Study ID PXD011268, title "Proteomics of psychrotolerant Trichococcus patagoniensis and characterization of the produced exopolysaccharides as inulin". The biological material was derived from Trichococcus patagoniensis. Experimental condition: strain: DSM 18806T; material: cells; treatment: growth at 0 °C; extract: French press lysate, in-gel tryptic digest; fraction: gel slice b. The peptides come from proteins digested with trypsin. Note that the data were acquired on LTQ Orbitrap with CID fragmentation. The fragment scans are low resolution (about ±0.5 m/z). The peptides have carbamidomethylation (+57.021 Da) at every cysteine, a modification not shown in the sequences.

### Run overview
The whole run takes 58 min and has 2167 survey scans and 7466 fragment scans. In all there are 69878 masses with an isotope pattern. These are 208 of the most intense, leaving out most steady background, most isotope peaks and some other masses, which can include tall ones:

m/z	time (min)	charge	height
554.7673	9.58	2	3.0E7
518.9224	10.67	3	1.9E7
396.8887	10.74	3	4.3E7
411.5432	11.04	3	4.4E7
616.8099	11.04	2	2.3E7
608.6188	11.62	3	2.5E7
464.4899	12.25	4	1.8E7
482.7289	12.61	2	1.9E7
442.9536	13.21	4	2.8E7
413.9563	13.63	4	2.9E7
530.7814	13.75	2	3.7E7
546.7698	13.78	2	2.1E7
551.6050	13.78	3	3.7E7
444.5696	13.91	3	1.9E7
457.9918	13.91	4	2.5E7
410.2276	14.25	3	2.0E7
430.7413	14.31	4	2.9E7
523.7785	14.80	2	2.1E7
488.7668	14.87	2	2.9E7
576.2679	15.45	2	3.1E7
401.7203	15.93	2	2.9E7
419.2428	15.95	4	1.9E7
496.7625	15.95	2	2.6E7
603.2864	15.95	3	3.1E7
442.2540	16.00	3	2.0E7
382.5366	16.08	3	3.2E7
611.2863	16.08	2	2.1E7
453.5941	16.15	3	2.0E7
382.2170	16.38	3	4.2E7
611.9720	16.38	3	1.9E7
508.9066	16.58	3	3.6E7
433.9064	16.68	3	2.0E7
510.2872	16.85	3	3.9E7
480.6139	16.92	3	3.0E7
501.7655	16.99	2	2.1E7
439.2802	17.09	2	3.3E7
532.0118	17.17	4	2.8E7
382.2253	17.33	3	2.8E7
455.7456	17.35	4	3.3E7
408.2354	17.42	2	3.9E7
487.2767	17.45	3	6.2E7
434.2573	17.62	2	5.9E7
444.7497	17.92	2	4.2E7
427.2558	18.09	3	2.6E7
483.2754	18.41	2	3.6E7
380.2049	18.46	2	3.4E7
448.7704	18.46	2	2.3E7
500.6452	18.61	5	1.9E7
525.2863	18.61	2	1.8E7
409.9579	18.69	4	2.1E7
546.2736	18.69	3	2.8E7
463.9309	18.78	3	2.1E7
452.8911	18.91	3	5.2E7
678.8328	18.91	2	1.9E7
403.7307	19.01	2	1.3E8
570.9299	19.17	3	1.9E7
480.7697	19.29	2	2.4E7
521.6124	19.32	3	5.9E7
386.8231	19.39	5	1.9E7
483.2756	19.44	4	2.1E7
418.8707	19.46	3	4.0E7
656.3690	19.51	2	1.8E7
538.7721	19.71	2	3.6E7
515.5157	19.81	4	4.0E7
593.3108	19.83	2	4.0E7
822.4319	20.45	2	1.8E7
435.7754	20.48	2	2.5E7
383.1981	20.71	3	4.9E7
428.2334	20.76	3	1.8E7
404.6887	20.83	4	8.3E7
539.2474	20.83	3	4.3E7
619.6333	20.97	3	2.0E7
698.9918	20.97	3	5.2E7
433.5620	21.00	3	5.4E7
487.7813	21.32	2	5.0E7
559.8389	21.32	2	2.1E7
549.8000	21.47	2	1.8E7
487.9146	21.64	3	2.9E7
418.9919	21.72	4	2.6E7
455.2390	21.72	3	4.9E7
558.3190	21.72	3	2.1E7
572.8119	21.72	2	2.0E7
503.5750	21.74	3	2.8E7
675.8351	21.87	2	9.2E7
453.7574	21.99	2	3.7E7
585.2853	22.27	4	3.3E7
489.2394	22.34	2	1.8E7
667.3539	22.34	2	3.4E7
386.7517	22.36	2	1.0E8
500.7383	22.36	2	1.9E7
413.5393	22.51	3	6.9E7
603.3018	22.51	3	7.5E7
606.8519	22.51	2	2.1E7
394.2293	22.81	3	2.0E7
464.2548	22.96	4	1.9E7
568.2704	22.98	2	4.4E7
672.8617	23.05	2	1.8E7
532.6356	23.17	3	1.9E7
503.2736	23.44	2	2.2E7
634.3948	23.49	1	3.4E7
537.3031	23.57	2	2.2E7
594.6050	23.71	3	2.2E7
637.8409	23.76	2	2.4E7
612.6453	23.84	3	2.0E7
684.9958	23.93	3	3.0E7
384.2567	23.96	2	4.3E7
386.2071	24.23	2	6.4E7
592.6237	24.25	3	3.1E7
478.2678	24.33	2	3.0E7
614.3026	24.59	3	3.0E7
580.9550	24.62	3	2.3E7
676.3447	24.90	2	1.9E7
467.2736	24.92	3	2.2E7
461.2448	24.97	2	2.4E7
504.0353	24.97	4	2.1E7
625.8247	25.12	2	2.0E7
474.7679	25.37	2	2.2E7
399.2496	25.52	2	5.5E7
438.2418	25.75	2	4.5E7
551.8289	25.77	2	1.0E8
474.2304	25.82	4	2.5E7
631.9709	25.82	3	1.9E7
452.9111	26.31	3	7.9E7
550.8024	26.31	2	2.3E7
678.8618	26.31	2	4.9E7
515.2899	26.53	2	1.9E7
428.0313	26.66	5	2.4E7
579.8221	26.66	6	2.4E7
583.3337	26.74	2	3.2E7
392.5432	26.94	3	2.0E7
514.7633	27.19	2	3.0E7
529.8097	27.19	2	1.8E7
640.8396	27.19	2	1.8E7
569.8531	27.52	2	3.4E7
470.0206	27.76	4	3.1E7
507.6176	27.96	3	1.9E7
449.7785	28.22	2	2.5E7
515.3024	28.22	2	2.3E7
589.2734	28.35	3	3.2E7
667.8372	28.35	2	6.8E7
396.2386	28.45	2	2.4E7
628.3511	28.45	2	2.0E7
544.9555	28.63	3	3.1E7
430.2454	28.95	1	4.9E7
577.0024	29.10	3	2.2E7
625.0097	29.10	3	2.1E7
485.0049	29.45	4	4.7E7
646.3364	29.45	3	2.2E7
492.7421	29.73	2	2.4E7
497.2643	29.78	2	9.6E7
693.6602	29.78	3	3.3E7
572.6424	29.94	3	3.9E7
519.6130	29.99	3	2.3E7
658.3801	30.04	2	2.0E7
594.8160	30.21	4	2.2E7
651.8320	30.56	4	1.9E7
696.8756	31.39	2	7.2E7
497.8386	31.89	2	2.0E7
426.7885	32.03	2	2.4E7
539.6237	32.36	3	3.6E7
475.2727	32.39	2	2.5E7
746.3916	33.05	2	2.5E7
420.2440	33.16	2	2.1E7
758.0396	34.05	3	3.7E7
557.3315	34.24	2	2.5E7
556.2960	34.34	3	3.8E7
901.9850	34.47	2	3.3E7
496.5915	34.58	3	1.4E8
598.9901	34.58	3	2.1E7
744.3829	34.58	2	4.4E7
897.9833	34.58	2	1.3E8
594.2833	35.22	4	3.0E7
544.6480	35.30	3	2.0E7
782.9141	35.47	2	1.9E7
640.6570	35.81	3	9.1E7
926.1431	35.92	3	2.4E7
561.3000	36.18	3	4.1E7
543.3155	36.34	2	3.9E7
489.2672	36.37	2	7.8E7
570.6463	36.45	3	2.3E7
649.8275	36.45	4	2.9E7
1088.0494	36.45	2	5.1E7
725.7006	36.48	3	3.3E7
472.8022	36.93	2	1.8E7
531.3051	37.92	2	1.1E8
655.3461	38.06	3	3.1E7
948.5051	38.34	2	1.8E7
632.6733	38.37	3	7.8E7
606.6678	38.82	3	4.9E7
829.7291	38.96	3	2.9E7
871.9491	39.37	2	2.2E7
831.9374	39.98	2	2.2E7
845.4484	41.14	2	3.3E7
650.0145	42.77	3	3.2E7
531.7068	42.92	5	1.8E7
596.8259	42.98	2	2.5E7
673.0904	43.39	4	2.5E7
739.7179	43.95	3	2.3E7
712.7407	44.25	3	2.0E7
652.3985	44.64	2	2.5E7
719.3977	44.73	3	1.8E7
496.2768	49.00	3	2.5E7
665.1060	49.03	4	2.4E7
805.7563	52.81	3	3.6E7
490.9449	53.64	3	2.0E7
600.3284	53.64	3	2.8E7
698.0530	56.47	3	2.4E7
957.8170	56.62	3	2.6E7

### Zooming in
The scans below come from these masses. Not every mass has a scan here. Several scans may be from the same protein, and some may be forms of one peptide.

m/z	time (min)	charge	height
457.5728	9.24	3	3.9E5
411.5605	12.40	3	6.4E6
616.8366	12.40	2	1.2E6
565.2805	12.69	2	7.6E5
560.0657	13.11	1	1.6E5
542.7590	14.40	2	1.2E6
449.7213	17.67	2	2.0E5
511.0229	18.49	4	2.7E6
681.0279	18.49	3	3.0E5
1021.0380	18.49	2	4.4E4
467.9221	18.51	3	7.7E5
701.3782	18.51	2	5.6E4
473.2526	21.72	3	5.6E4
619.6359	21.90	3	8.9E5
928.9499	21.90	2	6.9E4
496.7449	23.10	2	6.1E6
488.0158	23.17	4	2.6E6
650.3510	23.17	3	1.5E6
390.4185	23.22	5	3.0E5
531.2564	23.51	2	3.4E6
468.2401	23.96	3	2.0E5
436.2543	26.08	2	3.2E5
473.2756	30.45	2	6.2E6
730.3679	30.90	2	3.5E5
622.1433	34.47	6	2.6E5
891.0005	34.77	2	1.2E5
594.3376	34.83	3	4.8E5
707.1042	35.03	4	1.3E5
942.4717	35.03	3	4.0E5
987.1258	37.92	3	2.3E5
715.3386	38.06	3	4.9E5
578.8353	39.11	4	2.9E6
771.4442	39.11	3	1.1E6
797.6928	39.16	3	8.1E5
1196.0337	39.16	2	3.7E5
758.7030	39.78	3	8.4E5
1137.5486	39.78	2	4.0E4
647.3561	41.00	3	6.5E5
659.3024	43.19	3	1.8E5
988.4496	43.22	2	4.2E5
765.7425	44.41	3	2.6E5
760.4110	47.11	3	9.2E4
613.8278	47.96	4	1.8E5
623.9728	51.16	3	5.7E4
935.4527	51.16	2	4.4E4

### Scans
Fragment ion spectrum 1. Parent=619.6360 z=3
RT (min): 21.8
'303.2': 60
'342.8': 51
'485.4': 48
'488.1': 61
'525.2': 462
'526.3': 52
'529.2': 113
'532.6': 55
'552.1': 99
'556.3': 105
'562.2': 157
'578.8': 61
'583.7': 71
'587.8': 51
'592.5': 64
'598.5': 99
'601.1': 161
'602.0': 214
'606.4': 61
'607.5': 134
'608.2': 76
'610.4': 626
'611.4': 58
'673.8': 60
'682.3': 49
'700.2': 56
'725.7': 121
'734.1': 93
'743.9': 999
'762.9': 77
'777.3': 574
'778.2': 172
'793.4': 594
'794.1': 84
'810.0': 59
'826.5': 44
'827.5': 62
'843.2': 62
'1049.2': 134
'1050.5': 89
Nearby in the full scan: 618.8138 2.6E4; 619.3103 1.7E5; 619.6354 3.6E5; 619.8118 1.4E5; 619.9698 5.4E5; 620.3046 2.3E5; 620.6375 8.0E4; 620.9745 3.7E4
Peaks accounted for:
ion	m/z
y4	525.2
y4 isotope	526.3
y10++	606.4
y12++	700.2
y13++	743.9
y14++ or b8	793.4
y15++	843.2
Call: GDVVSSTFDQQPANHVR (probable, 90%)
Protein: Transcription termination factor Rho (rho, A0A2T5IF47)

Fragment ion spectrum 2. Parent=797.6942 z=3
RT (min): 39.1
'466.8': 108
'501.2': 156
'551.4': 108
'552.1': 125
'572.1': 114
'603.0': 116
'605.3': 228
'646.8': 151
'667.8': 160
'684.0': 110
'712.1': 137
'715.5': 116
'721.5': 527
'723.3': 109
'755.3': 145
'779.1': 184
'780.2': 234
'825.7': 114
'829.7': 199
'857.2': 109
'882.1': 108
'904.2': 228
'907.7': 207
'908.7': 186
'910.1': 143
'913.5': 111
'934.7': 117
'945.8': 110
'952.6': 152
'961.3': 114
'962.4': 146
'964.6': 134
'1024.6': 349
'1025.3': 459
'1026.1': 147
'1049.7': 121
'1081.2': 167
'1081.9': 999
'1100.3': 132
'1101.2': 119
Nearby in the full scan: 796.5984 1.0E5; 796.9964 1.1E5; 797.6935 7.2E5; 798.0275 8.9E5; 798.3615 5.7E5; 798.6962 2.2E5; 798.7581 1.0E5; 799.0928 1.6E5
Peaks accounted for:
ion	m/z
y4	501.2
y10++	605.3
y17++	964.6
b9	1024.6
y19++	1081.9
b20-H2O++	1100.3
Call: NDYALANFDGTPTFEYADPNR (probable, 90%)
Protein: 1,4-alpha-glucan branching enzyme GlgB (glgB, A0A2T5IN37)

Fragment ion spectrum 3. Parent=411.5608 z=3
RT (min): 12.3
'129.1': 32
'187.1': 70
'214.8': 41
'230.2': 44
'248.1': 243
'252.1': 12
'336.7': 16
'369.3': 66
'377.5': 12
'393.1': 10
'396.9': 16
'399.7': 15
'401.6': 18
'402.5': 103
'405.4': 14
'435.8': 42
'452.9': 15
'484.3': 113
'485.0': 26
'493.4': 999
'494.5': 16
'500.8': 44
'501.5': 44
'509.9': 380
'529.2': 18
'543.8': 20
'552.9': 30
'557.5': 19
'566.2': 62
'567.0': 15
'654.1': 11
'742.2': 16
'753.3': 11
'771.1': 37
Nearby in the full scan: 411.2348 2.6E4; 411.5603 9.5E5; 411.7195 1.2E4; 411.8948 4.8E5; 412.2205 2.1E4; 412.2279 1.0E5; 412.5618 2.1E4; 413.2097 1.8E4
Peaks accounted for:
ion	m/z
y1-H2O	129.1
a2	187.1
b2	214.8
y2-H2O	230.2
y2	248.1
b7++	435.8
b8-H2O++	484.3
b8++	493.4
y8-H2O++	500.8
y8++	509.9
y9++	566.2
Call: TLNHLYKDTK (secure, 99%)
Protein: 1,4-alpha-glucan branching enzyme GlgB (glgB, A0A2T5IN37)

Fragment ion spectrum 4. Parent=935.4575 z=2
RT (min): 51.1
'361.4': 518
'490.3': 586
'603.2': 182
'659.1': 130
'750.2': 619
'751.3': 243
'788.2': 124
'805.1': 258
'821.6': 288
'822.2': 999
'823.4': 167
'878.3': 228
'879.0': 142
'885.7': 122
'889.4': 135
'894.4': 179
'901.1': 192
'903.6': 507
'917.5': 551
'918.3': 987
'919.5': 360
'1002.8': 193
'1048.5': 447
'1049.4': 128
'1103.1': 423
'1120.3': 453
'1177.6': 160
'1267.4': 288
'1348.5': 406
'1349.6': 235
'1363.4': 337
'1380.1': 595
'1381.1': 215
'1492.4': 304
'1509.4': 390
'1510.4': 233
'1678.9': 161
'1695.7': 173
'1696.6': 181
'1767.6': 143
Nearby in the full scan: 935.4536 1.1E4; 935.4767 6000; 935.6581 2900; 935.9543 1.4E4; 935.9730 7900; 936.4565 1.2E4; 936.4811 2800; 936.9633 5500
Peaks accounted for:
ion	m/z
y3	490.3
y4	603.2
y5	750.2
y5 isotope	751.3
b7-NH3	805.1
y13++	821.6
b7	822.2
b7 isotope	823.4
y6	878.3
y14++	879.0
b8-NH3 or y7-NH3	918.3
y8	1048.5
y8 isotope	1049.4
b10	1120.3
y9	1177.6
b11	1267.4
y11	1348.5
y11 isotope	1349.6
b13	1509.4
b13 isotope	1510.4
b14	1695.7
b14 isotope	1696.6
Call: LNFM(ox)GNEIGQFLEWR (secure, 99%)
Protein: 1,4-alpha-glucan branching enzyme GlgB (glgB, A0A2T5IN37)

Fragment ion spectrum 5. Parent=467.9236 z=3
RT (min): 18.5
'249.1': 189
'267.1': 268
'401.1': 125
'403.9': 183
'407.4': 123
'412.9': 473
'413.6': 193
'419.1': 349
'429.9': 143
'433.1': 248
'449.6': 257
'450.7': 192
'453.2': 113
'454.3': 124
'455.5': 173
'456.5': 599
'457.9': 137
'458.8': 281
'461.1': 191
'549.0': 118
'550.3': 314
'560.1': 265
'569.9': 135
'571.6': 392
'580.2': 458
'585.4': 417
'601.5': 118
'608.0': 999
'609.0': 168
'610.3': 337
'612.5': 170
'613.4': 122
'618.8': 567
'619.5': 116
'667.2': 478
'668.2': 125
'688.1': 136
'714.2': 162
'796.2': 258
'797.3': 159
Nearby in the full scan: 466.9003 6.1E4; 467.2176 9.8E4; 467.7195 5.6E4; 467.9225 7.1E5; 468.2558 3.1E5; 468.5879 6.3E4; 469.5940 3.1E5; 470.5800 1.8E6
Peaks accounted for:
ion	m/z
b11+++ or b7-H2O++	412.9
y4	461.1
b10++	550.3
y5	560.1
y10++	580.2
b5	585.4
b11++	618.8
y6	688.1
b6	714.2
Call: NKQTIEKVSAHF (secure, 99%)
Protein: 2-isopropylmalate synthase (leuA, A0A2T5IAV5)

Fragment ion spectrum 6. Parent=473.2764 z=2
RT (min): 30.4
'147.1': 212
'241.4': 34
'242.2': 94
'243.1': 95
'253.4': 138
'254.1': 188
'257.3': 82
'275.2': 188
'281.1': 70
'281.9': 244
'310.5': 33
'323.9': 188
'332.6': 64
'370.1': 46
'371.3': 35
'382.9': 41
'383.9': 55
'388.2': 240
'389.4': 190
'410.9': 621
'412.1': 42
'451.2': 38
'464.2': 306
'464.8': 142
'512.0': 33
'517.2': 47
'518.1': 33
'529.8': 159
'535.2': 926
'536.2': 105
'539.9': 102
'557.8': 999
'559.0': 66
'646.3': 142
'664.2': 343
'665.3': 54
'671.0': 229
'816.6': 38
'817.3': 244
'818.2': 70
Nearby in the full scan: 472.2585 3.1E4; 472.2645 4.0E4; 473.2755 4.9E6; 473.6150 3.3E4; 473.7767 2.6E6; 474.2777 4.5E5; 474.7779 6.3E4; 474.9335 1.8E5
Peaks accounted for:
ion	m/z
y1	147.1
a3	254.1
y2	275.2
b3	281.9
y5++	332.6
y3-H2O	370.1
a4	382.9
y3	388.2
b4	410.9
p-H2O++	464.2
y4-H2O	517.2
y4	535.2
y4 isotope	536.2
b5-H2O	539.9
b5	557.8
b5 isotope	559.0
y5	664.2
y5 isotope	665.3
b6	671.0
y7-NH3	817.3
y7-NH3 isotope	818.2
Call: (pyro)-QGIEFLKK (secure, 99%)
Protein: 1,4-alpha-glucan branching enzyme GlgB (glgB, A0A2T5IN37)

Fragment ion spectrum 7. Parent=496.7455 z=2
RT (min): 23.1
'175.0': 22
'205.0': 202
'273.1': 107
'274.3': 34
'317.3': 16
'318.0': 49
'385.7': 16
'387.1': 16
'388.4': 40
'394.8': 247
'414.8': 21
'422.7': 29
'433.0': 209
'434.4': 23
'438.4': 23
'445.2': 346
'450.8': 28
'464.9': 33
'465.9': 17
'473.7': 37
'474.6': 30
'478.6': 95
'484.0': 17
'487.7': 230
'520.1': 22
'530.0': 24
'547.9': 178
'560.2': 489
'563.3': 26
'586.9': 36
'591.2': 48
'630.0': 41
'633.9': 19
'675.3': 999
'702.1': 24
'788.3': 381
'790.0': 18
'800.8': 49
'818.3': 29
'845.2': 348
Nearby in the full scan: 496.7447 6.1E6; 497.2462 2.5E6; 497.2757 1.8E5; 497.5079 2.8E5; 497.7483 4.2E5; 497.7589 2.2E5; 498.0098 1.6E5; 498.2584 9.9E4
Peaks accounted for:
ion	m/z
y1	175.0
b2	205.0
b3	318.0
y3	388.4
y7++	394.8
b4	433.0
y4	445.2
p-H2O++	487.7
a5	520.1
b5-H2O	530.0
b5	547.9
y5	560.2
y6	675.3
b7-NH3	702.1
y7	788.3
b8	818.3
y8	845.2
Call: FGLDDGNVR (secure, 99%)
Protein: RNA polymerase sigma factor SigA (sigA, A0A2T5ILM1)

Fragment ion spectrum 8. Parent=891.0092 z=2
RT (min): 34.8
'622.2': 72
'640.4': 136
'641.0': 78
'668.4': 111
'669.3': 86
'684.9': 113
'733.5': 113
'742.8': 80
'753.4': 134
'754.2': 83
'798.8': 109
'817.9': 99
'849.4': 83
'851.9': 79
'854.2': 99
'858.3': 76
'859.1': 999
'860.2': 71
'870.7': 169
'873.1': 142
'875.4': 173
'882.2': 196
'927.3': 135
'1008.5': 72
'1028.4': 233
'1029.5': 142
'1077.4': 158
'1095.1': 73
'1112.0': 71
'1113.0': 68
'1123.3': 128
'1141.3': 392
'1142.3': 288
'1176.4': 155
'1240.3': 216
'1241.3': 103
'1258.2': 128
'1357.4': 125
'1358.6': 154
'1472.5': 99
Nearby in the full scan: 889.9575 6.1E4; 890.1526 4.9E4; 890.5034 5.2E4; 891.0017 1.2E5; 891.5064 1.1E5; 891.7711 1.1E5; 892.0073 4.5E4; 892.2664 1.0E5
Peaks accounted for:
ion	m/z
b6	640.4
y12++	684.9
y13++	742.8
b7	753.4
b7 isotope	754.2
y14++	798.8
b15++	817.9
b8	854.2
y8	927.3
y9	1028.4
y9 isotope	1029.5
y10-H2O	1123.3
y10	1141.3
y10 isotope	1142.3
b13	1357.4
Call: AILDKVLTM(ox)GTVVNYK (secure, 99%)
Protein: LytR family transcriptional attenuator (C8U37_102135, A0A2T5IQC6)

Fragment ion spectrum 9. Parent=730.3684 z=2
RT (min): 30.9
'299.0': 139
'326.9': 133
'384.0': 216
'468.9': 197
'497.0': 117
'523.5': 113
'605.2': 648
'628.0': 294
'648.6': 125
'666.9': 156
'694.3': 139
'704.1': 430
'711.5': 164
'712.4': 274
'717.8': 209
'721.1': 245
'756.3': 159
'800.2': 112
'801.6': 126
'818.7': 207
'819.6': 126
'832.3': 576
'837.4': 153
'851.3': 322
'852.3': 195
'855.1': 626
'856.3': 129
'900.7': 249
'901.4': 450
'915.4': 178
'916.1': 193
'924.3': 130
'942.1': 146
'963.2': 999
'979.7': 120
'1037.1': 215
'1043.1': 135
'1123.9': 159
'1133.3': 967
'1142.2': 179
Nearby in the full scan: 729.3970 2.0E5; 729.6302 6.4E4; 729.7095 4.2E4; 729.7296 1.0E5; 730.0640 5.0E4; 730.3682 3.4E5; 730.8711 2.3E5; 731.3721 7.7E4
Peaks accounted for:
ion	m/z
a2	299.0
b2	326.9
b3	384.0
a4	468.9
b4	497.0
y6	605.2
b5	628.0
y12++	648.6
y7	704.1
p-H2O++	721.1
y8	832.3
b7	855.1
b8-H2O	924.3
b8	942.1
y9	963.2
b9	1043.1
y11	1133.3
b10	1142.2
Call: YYGLMQVSTVNGK (secure, 99%)
Protein: Transcription termination factor Rho (rho, A0A2T5IF47)

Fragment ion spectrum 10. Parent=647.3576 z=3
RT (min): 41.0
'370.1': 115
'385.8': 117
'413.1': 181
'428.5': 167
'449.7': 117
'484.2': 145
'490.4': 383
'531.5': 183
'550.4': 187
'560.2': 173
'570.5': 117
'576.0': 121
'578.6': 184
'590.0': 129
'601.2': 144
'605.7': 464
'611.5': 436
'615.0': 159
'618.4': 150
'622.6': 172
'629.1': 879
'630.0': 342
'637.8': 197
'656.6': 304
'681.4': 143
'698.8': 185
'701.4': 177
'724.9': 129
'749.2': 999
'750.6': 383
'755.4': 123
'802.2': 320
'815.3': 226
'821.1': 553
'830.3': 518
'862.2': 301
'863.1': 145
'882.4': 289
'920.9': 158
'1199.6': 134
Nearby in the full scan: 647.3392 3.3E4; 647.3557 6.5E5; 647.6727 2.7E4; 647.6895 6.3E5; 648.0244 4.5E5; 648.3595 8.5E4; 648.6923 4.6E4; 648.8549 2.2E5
Peaks accounted for: no ion series assigned
Call: no reliable match

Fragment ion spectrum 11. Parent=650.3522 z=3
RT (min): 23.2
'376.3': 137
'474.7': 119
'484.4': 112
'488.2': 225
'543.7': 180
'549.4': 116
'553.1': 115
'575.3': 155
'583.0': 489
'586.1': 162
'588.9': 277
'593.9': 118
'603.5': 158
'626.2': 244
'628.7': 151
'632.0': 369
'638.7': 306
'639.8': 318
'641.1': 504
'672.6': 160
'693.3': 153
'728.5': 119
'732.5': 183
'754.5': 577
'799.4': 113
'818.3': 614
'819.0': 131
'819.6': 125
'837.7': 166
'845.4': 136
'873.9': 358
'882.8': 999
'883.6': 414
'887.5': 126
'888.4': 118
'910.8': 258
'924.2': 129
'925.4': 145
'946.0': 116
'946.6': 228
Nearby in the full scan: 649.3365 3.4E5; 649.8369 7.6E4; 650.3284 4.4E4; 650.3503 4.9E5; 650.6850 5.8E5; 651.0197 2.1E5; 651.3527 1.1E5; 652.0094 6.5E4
Peaks accounted for:
ion	m/z
y3	376.3
b10++	553.1
y5	603.5
y11++	639.8
y6	732.5
y13++	754.5
b7	799.4
y14++	818.3
y15++	882.8
y8	946.6
Call: AIEKNDQGFTLEQVTKK (secure, 99%)
Protein: RNA polymerase sigma factor SigA (sigA, A0A2T5ILM1)

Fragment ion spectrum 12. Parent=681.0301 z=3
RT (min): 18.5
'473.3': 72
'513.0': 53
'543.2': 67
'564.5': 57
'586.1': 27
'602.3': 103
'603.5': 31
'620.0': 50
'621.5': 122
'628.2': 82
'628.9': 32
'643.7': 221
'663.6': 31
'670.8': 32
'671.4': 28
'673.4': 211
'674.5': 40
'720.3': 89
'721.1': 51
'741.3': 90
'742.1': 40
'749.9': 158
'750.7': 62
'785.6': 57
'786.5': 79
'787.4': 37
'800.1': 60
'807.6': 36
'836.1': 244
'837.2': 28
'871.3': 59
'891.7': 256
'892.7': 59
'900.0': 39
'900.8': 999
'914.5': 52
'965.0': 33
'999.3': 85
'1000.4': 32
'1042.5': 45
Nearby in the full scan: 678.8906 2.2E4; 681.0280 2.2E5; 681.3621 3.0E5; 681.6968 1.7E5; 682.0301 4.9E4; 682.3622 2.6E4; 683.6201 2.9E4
Peaks accounted for:
ion	m/z
y4	473.3
b5	543.2
b10++	564.5
y5	602.3
y5 isotope	603.5
y11++	621.5
b11++	628.2
y17+++	643.7
b6	671.4
y6	673.4
y6 isotope	674.5
b13++	720.3
y13-NH3++ or y13-H2O++	741.3
y13++	749.9
y7	786.5
y7 isotope	787.4
y15++	836.1
b8	871.3
y16++	900.8
y8	914.5
y9	1042.5
Call: IKEGDQEAKQQLAEANLR (secure, 99%)
Protein: RNA polymerase sigma factor SigA (sigA, A0A2T5ILM1)

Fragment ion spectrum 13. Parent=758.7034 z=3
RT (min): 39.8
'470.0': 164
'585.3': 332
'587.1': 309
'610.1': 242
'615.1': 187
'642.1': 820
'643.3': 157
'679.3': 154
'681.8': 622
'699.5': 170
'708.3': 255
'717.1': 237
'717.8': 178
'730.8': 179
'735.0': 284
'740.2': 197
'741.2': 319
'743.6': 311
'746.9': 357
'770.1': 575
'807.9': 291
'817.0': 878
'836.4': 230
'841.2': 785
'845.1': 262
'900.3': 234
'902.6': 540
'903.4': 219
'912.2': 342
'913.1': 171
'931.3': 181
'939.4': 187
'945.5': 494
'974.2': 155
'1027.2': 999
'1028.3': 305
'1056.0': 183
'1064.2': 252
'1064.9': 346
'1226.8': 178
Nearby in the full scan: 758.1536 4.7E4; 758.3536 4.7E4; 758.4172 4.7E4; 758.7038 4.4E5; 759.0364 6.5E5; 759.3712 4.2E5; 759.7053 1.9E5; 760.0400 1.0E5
Peaks accounted for:
ion	m/z
y3	470.0
y5	642.1
y5 isotope	643.3
b13++	681.8
b14-H2O++	708.3
b14++	717.1
y6	770.1
b16-H2O++	807.9
b16++	817.0
b17-H2O++	836.4
y7	841.2
b9	900.3
b18++	902.6
y8	912.2
y8 isotope	913.1
y9	1027.2
y9 isotope	1028.3
b20-NH3++ or b20-H2O++	1056.0
b20++	1064.9
Call: IGKTGGWSLFTVDAAQGDCYK (probable, 90%)
Protein: 1,4-alpha-glucan branching enzyme GlgB (glgB, A0A2T5IN37)

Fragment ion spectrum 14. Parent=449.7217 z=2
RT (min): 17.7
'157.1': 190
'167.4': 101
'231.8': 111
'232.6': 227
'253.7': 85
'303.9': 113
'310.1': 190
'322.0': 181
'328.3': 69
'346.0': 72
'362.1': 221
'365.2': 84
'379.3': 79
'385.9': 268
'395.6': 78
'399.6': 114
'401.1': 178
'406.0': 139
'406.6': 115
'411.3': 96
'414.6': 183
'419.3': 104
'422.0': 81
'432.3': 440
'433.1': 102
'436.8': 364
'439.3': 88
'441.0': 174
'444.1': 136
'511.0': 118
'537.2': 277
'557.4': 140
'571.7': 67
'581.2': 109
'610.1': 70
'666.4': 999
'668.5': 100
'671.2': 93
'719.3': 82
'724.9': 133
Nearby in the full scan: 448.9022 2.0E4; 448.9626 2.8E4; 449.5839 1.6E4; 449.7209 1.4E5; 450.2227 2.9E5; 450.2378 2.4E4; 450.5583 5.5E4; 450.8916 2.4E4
Peaks accounted for:
ion	m/z
y2	310.1
b3	362.1
p-H2O++	441.0
y4	537.2
y5	666.4
Call: TMENIYK (uncertain, 50%); something else (uncertain, 50%)
Protein: Transcription termination factor Rho (rho, A0A2T5IF47), if the peptide is right

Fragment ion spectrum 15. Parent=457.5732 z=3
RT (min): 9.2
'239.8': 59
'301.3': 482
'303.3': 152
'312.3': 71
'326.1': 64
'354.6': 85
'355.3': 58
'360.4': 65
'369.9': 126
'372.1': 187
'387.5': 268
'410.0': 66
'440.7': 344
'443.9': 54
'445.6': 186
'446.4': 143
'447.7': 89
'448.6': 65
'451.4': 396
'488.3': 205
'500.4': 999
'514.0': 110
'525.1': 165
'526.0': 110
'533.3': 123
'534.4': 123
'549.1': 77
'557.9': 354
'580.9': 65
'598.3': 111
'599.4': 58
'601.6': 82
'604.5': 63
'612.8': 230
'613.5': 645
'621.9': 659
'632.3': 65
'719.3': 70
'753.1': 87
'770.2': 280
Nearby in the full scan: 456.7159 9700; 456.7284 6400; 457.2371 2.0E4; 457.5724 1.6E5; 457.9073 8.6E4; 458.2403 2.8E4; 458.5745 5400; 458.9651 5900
Peaks accounted for:
ion	m/z
y5++	301.3
b3	372.1
y7++	387.5
y4	488.3
y9++	500.4
y10++	557.9
b5	598.3
b5 isotope	599.4
y5	601.6
b11++ or y11-H2O++	612.8
y11++	621.9
b7	770.2
Call: KQDPEGDLGRQK (secure, 99%)
Protein: LytR family transcriptional attenuator (C8U37_102135, A0A2T5IQC6)

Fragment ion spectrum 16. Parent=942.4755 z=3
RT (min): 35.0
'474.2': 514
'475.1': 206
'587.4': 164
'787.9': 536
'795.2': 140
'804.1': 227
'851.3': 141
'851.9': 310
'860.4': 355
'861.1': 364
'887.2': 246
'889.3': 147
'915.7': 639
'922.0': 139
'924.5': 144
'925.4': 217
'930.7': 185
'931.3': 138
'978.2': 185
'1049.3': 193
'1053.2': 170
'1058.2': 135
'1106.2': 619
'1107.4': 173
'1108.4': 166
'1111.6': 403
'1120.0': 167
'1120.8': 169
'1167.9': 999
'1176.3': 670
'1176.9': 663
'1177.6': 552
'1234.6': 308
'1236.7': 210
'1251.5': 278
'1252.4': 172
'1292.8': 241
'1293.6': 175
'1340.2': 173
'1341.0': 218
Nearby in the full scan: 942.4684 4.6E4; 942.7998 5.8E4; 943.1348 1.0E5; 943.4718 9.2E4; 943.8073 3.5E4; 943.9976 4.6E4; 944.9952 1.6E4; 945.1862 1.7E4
Peaks accounted for:
ion	m/z
y4	474.2
y4 isotope	475.1
y5	587.4
y14++	787.9
b14-NH3++ or b14-H2O++	795.2
b14++	804.1
b15-H2O++	851.3
b15++	860.4
y16++	887.2
b16++	889.3
b17++ or b8	924.5
y8	978.2
y9	1049.3
b9 or b19-H2O++	1053.2
y19++	1058.2
y10	1106.2
y10 isotope	1107.4
b20++	1120.0
b21++	1176.3
b11	1251.5
b11 isotope	1252.4
y23++	1292.8
b24++ or y24-H2O++	1340.2
Call: QLLQDLGREPTPEEIGAEM(ox)DLPTEK (secure, 99%)
Protein: RNA polymerase sigma factor SigA (sigA, A0A2T5ILM1)

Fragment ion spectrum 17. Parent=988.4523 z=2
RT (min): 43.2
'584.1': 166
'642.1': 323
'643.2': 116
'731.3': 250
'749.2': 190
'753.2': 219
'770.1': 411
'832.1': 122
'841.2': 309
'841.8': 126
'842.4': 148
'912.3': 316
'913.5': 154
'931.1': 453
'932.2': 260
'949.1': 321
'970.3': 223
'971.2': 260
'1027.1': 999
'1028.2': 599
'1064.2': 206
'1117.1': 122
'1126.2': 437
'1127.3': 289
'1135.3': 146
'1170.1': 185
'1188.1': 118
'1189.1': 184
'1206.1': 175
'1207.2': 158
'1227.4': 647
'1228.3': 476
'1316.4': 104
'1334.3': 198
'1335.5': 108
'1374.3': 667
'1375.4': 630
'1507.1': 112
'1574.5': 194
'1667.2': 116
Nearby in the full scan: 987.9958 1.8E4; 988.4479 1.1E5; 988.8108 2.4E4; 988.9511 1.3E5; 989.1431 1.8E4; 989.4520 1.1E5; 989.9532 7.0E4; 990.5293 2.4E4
Compared with scan 13, the neutral mass is about 298.20 Da lighter. Recurring here: scan 13's y5, y6, y7, y8 and y9.
Peaks accounted for:
ion	m/z
b6-H2O	584.1
y5	642.1
y5 isotope	643.2
b7-H2O	731.3
b7	749.2
y6-NH3	753.2
y6	770.1
b8-H2O	832.1
y7	841.2
y8	912.3
y8 isotope	913.5
b9	949.1
y9	1027.1
y9 isotope	1028.2
b10	1064.2
y10	1126.2
y10 isotope	1127.3
b11	1135.3
y11	1227.4
y11 isotope	1228.3
b13-H2O	1316.4
b13	1334.3
b13 isotope	1335.5
y12	1374.3
y12 isotope	1375.4
y14	1574.5
Call: TGGWSLFTVDAAQGDCYK (secure, 99%)
Protein: 1,4-alpha-glucan branching enzyme GlgB (glgB, A0A2T5IN37)

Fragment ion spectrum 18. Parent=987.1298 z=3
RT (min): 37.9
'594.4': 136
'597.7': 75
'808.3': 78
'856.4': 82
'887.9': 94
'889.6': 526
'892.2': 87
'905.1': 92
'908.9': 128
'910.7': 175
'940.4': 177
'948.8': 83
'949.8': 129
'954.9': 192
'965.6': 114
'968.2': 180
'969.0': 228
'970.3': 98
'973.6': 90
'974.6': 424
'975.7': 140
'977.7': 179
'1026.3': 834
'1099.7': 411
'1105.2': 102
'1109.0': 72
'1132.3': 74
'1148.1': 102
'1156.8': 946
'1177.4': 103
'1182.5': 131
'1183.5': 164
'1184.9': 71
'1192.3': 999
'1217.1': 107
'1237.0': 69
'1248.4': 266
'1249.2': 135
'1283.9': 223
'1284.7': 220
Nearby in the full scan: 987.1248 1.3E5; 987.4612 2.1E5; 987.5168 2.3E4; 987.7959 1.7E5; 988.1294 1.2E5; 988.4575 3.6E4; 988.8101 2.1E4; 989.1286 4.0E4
Peaks accounted for:
ion	m/z
y15++	889.6
b16++ or y24+++	910.7
y16++	940.4
y17++	968.2
y18++	1026.3
y19++	1099.7
b20++	1109.0
y20++	1156.8
b11	1182.5
y21++	1192.3
y22++	1248.4
y23++	1283.9
Call: NDYALANFDGTPTFEYADPNRAINNR (probable, 90%)
Protein: 1,4-alpha-glucan branching enzyme GlgB (glgB, A0A2T5IN37)

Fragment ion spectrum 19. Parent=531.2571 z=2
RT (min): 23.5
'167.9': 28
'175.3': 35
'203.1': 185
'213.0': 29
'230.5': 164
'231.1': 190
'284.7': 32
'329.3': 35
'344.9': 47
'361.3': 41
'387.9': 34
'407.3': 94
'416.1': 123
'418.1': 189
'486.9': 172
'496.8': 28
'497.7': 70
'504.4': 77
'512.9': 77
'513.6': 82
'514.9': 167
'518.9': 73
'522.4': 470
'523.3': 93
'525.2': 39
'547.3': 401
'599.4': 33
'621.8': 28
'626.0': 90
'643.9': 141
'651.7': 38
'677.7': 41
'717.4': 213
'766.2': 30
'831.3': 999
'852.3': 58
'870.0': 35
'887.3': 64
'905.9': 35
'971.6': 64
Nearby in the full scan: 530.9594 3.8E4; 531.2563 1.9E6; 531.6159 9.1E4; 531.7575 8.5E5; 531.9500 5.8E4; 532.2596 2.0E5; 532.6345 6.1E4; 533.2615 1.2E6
Peaks accounted for:
ion	m/z
a2	203.1
b2-H2O	213.0
b2	231.1
b3	344.9
y2	361.3
y7-H2O++	407.3
y7++	416.1
y3	418.1
p-H2O++	522.4
y4	547.3
y6	717.4
y7	831.3
b8	887.3
Call: TENGIEGWR (secure, 99%)
Protein: 1,4-alpha-glucan branching enzyme GlgB (glgB, A0A2T5IN37)

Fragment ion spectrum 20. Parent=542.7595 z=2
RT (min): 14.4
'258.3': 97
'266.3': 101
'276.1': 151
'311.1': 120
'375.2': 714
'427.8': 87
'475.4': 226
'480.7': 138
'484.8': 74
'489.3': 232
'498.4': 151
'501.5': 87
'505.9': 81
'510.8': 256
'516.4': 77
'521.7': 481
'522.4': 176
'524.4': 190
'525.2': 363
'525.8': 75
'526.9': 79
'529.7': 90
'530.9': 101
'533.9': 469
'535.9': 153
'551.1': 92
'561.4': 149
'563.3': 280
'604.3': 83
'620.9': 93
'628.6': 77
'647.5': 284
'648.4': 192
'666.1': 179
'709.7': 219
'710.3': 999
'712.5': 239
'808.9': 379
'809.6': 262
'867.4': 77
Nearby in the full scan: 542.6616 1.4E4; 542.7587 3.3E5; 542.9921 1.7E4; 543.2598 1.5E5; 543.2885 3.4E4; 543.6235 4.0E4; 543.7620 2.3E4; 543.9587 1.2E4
Peaks accounted for:
ion	m/z
b2	276.1
b3	375.2
b9++	498.4
b4	522.4
p-H2O++	533.9
b5-H2O	561.4
y6	563.3
y7	710.3
y8	809.6
b8	867.4
Call: M(ox)QVFGSSNKA (secure, 99%)
Protein: Fructose-bisphosphate aldolase (C8U37_11733, A0A2T5IF45)

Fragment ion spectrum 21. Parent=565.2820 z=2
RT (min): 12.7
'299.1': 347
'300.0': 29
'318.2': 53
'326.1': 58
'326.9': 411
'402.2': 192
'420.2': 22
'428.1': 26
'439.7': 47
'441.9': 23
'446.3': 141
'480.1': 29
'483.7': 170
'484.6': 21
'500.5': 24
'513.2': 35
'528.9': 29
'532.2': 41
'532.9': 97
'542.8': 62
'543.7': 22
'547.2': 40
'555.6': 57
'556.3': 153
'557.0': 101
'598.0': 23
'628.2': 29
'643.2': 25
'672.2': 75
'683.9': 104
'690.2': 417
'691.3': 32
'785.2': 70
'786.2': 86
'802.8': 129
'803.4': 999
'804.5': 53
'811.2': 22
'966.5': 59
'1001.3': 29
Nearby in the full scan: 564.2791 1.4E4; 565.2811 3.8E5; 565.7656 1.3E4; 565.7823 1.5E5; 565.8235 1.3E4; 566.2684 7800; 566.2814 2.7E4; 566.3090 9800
Peaks accounted for:
ion	m/z
a2	299.1
y3	318.2
b2	326.9
y7++	402.2
y4	446.3
y8++	483.7
p-H2O++	556.3
y6-H2O	672.2
y6	690.2
y6 isotope	691.3
y7-H2O	785.2
y7-NH3	786.2
y7	803.4
y7 isotope	804.5
Call: YYIEDKNGK (secure, 99%)
Protein: 1,4-alpha-glucan branching enzyme GlgB (glgB, A0A2T5IN37)

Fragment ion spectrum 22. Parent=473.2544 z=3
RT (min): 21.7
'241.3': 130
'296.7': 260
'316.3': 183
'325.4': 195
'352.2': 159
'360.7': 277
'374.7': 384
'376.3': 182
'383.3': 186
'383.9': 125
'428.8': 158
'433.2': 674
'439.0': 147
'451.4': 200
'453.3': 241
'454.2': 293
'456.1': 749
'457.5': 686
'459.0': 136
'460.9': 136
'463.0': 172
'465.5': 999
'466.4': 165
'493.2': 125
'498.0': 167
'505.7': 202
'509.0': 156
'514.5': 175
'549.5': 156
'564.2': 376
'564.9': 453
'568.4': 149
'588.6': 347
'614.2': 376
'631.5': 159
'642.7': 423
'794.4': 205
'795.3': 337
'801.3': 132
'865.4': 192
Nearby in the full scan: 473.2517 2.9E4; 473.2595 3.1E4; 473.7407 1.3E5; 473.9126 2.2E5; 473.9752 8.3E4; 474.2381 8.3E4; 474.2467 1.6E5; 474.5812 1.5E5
Peaks accounted for: no ion series assigned
Call: unidentified

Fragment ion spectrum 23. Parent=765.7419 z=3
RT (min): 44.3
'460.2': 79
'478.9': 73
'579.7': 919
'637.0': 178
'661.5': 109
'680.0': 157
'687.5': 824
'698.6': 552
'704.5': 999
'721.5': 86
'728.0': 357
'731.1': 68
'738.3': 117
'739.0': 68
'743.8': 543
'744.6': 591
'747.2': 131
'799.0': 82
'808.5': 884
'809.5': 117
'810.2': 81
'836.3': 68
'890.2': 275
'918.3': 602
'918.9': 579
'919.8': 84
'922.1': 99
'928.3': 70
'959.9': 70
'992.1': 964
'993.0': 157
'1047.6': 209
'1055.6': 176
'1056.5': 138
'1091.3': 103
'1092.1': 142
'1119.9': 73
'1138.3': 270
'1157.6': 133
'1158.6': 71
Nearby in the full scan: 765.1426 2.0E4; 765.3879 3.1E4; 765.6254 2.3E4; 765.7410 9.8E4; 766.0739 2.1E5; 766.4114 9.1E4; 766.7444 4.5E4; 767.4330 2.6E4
Peaks accounted for:
ion	m/z
b4	460.2
y10++	579.7
y11++	637.0
b6	680.0
y12++	687.5
y18+++	704.5
y19+++	728.0
y13++	743.8
y6	747.2
y14++	808.5
y15++	890.2
y16++	918.3
b8	922.1
y17++	992.1
y19++	1091.3
b10	1138.3
y10	1157.6
y10 isotope	1158.6
Call: IAQM(ox)GYEITDPAEIKILFAR (secure, 99%)
Protein: 2-isopropylmalate synthase (leuA, A0A2T5IAV5)

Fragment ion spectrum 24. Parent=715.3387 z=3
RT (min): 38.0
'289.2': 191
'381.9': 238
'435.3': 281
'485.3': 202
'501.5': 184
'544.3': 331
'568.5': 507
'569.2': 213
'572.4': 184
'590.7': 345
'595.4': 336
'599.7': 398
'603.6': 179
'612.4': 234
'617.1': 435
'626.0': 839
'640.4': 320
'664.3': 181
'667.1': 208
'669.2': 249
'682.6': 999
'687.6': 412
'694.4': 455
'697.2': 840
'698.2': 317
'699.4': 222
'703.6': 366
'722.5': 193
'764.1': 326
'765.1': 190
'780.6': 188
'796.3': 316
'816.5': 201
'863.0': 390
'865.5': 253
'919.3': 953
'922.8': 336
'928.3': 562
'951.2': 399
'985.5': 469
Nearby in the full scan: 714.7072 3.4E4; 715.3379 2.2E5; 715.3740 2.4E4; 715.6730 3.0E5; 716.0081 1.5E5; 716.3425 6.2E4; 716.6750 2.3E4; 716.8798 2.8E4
Peaks accounted for:
ion	m/z
y2	289.2
y4-H2O	485.3
b12++	590.7
y10++	603.6
b14++	682.6
y6	780.6
b17-H2O++	863.0
b18++	928.3
b19++	985.5
Call: M(ox)QDSATGSGSIEAIYNTINR (uncertain, 60%); something else (uncertain, 40%)
Protein: 2-isopropylmalate synthase (leuA, A0A2T5IAV5), if the peptide is right

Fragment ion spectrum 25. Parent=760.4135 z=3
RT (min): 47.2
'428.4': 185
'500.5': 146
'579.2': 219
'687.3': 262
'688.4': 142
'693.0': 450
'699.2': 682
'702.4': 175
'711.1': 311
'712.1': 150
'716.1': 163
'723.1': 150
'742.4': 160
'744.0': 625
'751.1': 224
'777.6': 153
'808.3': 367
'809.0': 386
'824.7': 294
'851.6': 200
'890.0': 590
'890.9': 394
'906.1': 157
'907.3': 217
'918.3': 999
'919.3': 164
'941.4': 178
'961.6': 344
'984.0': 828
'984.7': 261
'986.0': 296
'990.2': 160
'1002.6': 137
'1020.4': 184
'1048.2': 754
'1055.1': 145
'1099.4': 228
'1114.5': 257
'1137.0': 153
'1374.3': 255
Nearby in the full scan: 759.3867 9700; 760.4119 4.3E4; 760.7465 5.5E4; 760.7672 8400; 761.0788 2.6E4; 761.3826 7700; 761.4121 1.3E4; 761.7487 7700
Compared with scan 23, this peptide measures about 15.99 Da lighter. Shared peaks include that scan's y10++, y12++, y13++, y14++, y15++ and y16++. Shifted by that mass, divided by the ion's charge: that scan's y17++ to 984.0, y18+++ to 699.2.
Peaks accounted for:
ion	m/z
y10++	579.2
y12++	687.3
y18+++	699.2
y13++	744.0
y14++	808.3
y15++	890.0
y16++	918.3
y17++	984.0
y18++	1048.2
Call: IAQMGYEITDPAEIKILFAR (probable, 90%)
Protein: 2-isopropylmalate synthase (leuA, A0A2T5IAV5)

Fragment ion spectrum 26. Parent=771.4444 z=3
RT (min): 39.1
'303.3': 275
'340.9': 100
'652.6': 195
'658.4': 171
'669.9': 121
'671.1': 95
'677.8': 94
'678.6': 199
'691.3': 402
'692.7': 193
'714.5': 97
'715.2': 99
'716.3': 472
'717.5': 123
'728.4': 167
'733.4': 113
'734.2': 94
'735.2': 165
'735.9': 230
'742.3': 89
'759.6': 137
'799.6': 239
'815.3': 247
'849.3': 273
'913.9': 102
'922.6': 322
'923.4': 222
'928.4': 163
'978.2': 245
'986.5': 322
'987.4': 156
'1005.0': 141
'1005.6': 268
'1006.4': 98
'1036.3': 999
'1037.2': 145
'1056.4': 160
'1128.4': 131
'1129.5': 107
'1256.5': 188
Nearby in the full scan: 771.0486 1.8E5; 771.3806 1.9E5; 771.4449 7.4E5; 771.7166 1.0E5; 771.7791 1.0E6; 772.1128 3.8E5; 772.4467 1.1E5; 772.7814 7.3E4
Peaks accounted for:
ion	m/z
y13++	677.8
y19+++	691.3
b13++	692.7
b6	715.2
y6	716.3
y14++	735.2
y15++	799.6
y7	815.3
y16++	849.3
y17++	922.6
y8	928.4
y18++	986.5
b19++	1005.6
y19++	1036.3
y10	1056.4
b10	1128.4
b10 isotope	1129.5
b11	1256.5
Call: LQVQFVKDGIQGAIVGIQDKR (secure, 99%)
Protein: 2-isopropylmalate synthase (leuA, A0A2T5IAV5)

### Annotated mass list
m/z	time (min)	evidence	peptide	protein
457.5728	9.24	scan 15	KQDPEGDLGRQK	LytR family transcriptional attenuator (A0A2T5IQC6)
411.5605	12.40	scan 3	TLNHLYKDTK	glgB
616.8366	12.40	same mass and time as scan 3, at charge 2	TLNHLYKDTK	glgB
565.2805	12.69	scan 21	YYIEDKNGK	glgB
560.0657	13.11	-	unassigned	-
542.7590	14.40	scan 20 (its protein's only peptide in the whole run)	M(ox)QVFGSSNKA	Fructose-bisphosphate aldolase (A0A2T5IF45) (rests on one peptide)
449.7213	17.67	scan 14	TMENIYK (uncertain)	rho, if the peptide is right
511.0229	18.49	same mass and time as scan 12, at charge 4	IKEGDQEAKQQLAEANLR	sigA
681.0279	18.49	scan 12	IKEGDQEAKQQLAEANLR	sigA
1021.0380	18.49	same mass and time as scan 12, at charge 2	IKEGDQEAKQQLAEANLR	sigA
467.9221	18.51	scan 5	NKQTIEKVSAHF	leuA
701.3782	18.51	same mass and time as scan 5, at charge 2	NKQTIEKVSAHF	leuA
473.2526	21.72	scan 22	unassigned	-
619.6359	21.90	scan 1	GDVVSSTFDQQPANHVR	rho
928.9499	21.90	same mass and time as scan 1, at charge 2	GDVVSSTFDQQPANHVR	rho
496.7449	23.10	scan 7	FGLDDGNVR	sigA
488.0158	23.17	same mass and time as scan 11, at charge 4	AIEKNDQGFTLEQVTKK	sigA
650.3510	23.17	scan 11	AIEKNDQGFTLEQVTKK	sigA
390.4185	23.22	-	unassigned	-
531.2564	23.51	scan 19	TENGIEGWR	glgB
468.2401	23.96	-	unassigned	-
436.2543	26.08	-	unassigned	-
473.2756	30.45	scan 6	(pyro)-QGIEFLKK	glgB
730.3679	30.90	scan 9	YYGLMQVSTVNGK	rho
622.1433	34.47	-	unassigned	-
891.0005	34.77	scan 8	AILDKVLTM(ox)GTVVNYK	LytR family transcriptional attenuator (A0A2T5IQC6)
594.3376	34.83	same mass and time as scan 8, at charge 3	AILDKVLTM(ox)GTVVNYK	LytR family transcriptional attenuator (A0A2T5IQC6)
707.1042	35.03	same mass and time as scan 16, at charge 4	QLLQDLGREPTPEEIGAEM(ox)DLPTEK	sigA
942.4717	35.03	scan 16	QLLQDLGREPTPEEIGAEM(ox)DLPTEK	sigA
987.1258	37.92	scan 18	NDYALANFDGTPTFEYADPNRAINNR	glgB
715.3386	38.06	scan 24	M(ox)QDSATGSGSIEAIYNTINR (uncertain)	leuA, if the peptide is right
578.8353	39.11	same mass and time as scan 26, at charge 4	LQVQFVKDGIQGAIVGIQDKR	leuA
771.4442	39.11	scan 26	LQVQFVKDGIQGAIVGIQDKR	leuA
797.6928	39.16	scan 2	NDYALANFDGTPTFEYADPNR	glgB
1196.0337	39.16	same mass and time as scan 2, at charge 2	NDYALANFDGTPTFEYADPNR	glgB
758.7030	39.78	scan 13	IGKTGGWSLFTVDAAQGDCYK	glgB
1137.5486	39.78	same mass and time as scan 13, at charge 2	IGKTGGWSLFTVDAAQGDCYK	glgB
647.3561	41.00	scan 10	unassigned	-
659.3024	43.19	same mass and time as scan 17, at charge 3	TGGWSLFTVDAAQGDCYK	glgB
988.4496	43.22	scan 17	TGGWSLFTVDAAQGDCYK	glgB
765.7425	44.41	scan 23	IAQM(ox)GYEITDPAEIKILFAR	leuA
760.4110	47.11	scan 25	IAQMGYEITDPAEIKILFAR	leuA
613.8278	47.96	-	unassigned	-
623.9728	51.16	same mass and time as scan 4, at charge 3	LNFM(ox)GNEIGQFLEWR	glgB
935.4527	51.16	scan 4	LNFM(ox)GNEIGQFLEWR	glgB

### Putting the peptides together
- Scans 1 and 9: 2 peptides of Transcription termination factor Rho (rho, A0A2T5IF47). These scans cover residues 113-125 and 225-241 of its 419 residues. Scan 14 may belong here too.
- Scans 2, 3, 4, 6, 13, 17, 18, 19 and 21: 9 peptides of 1,4-alpha-glucan branching enzyme GlgB (glgB, A0A2T5IN37). These scans cover residues 36-44, 72-101, 250-275, 338-345, 469-483 and 507-516 of its 636 residues.
- Scans 5, 23, 25 and 26: 3 peptides of 2-isopropylmalate synthase (leuA, A0A2T5IAV5). These scans cover residues 343-362, 398-418 and 507-518 of its 518 residues. Scan 24 may belong here too.
- Scans 7, 11, 12 and 16: 4 peptides of RNA polymerase sigma factor SigA (sigA, A0A2T5ILM1). These scans cover residues 2-18, 133-150, 234-258 and 328-336 of its 377 residues.
- Scans 8 and 15: 2 peptides of LytR family transcriptional attenuator (C8U37_102135, A0A2T5IQC6). These scans cover residues 218-229 and 237-252 of its 406 residues.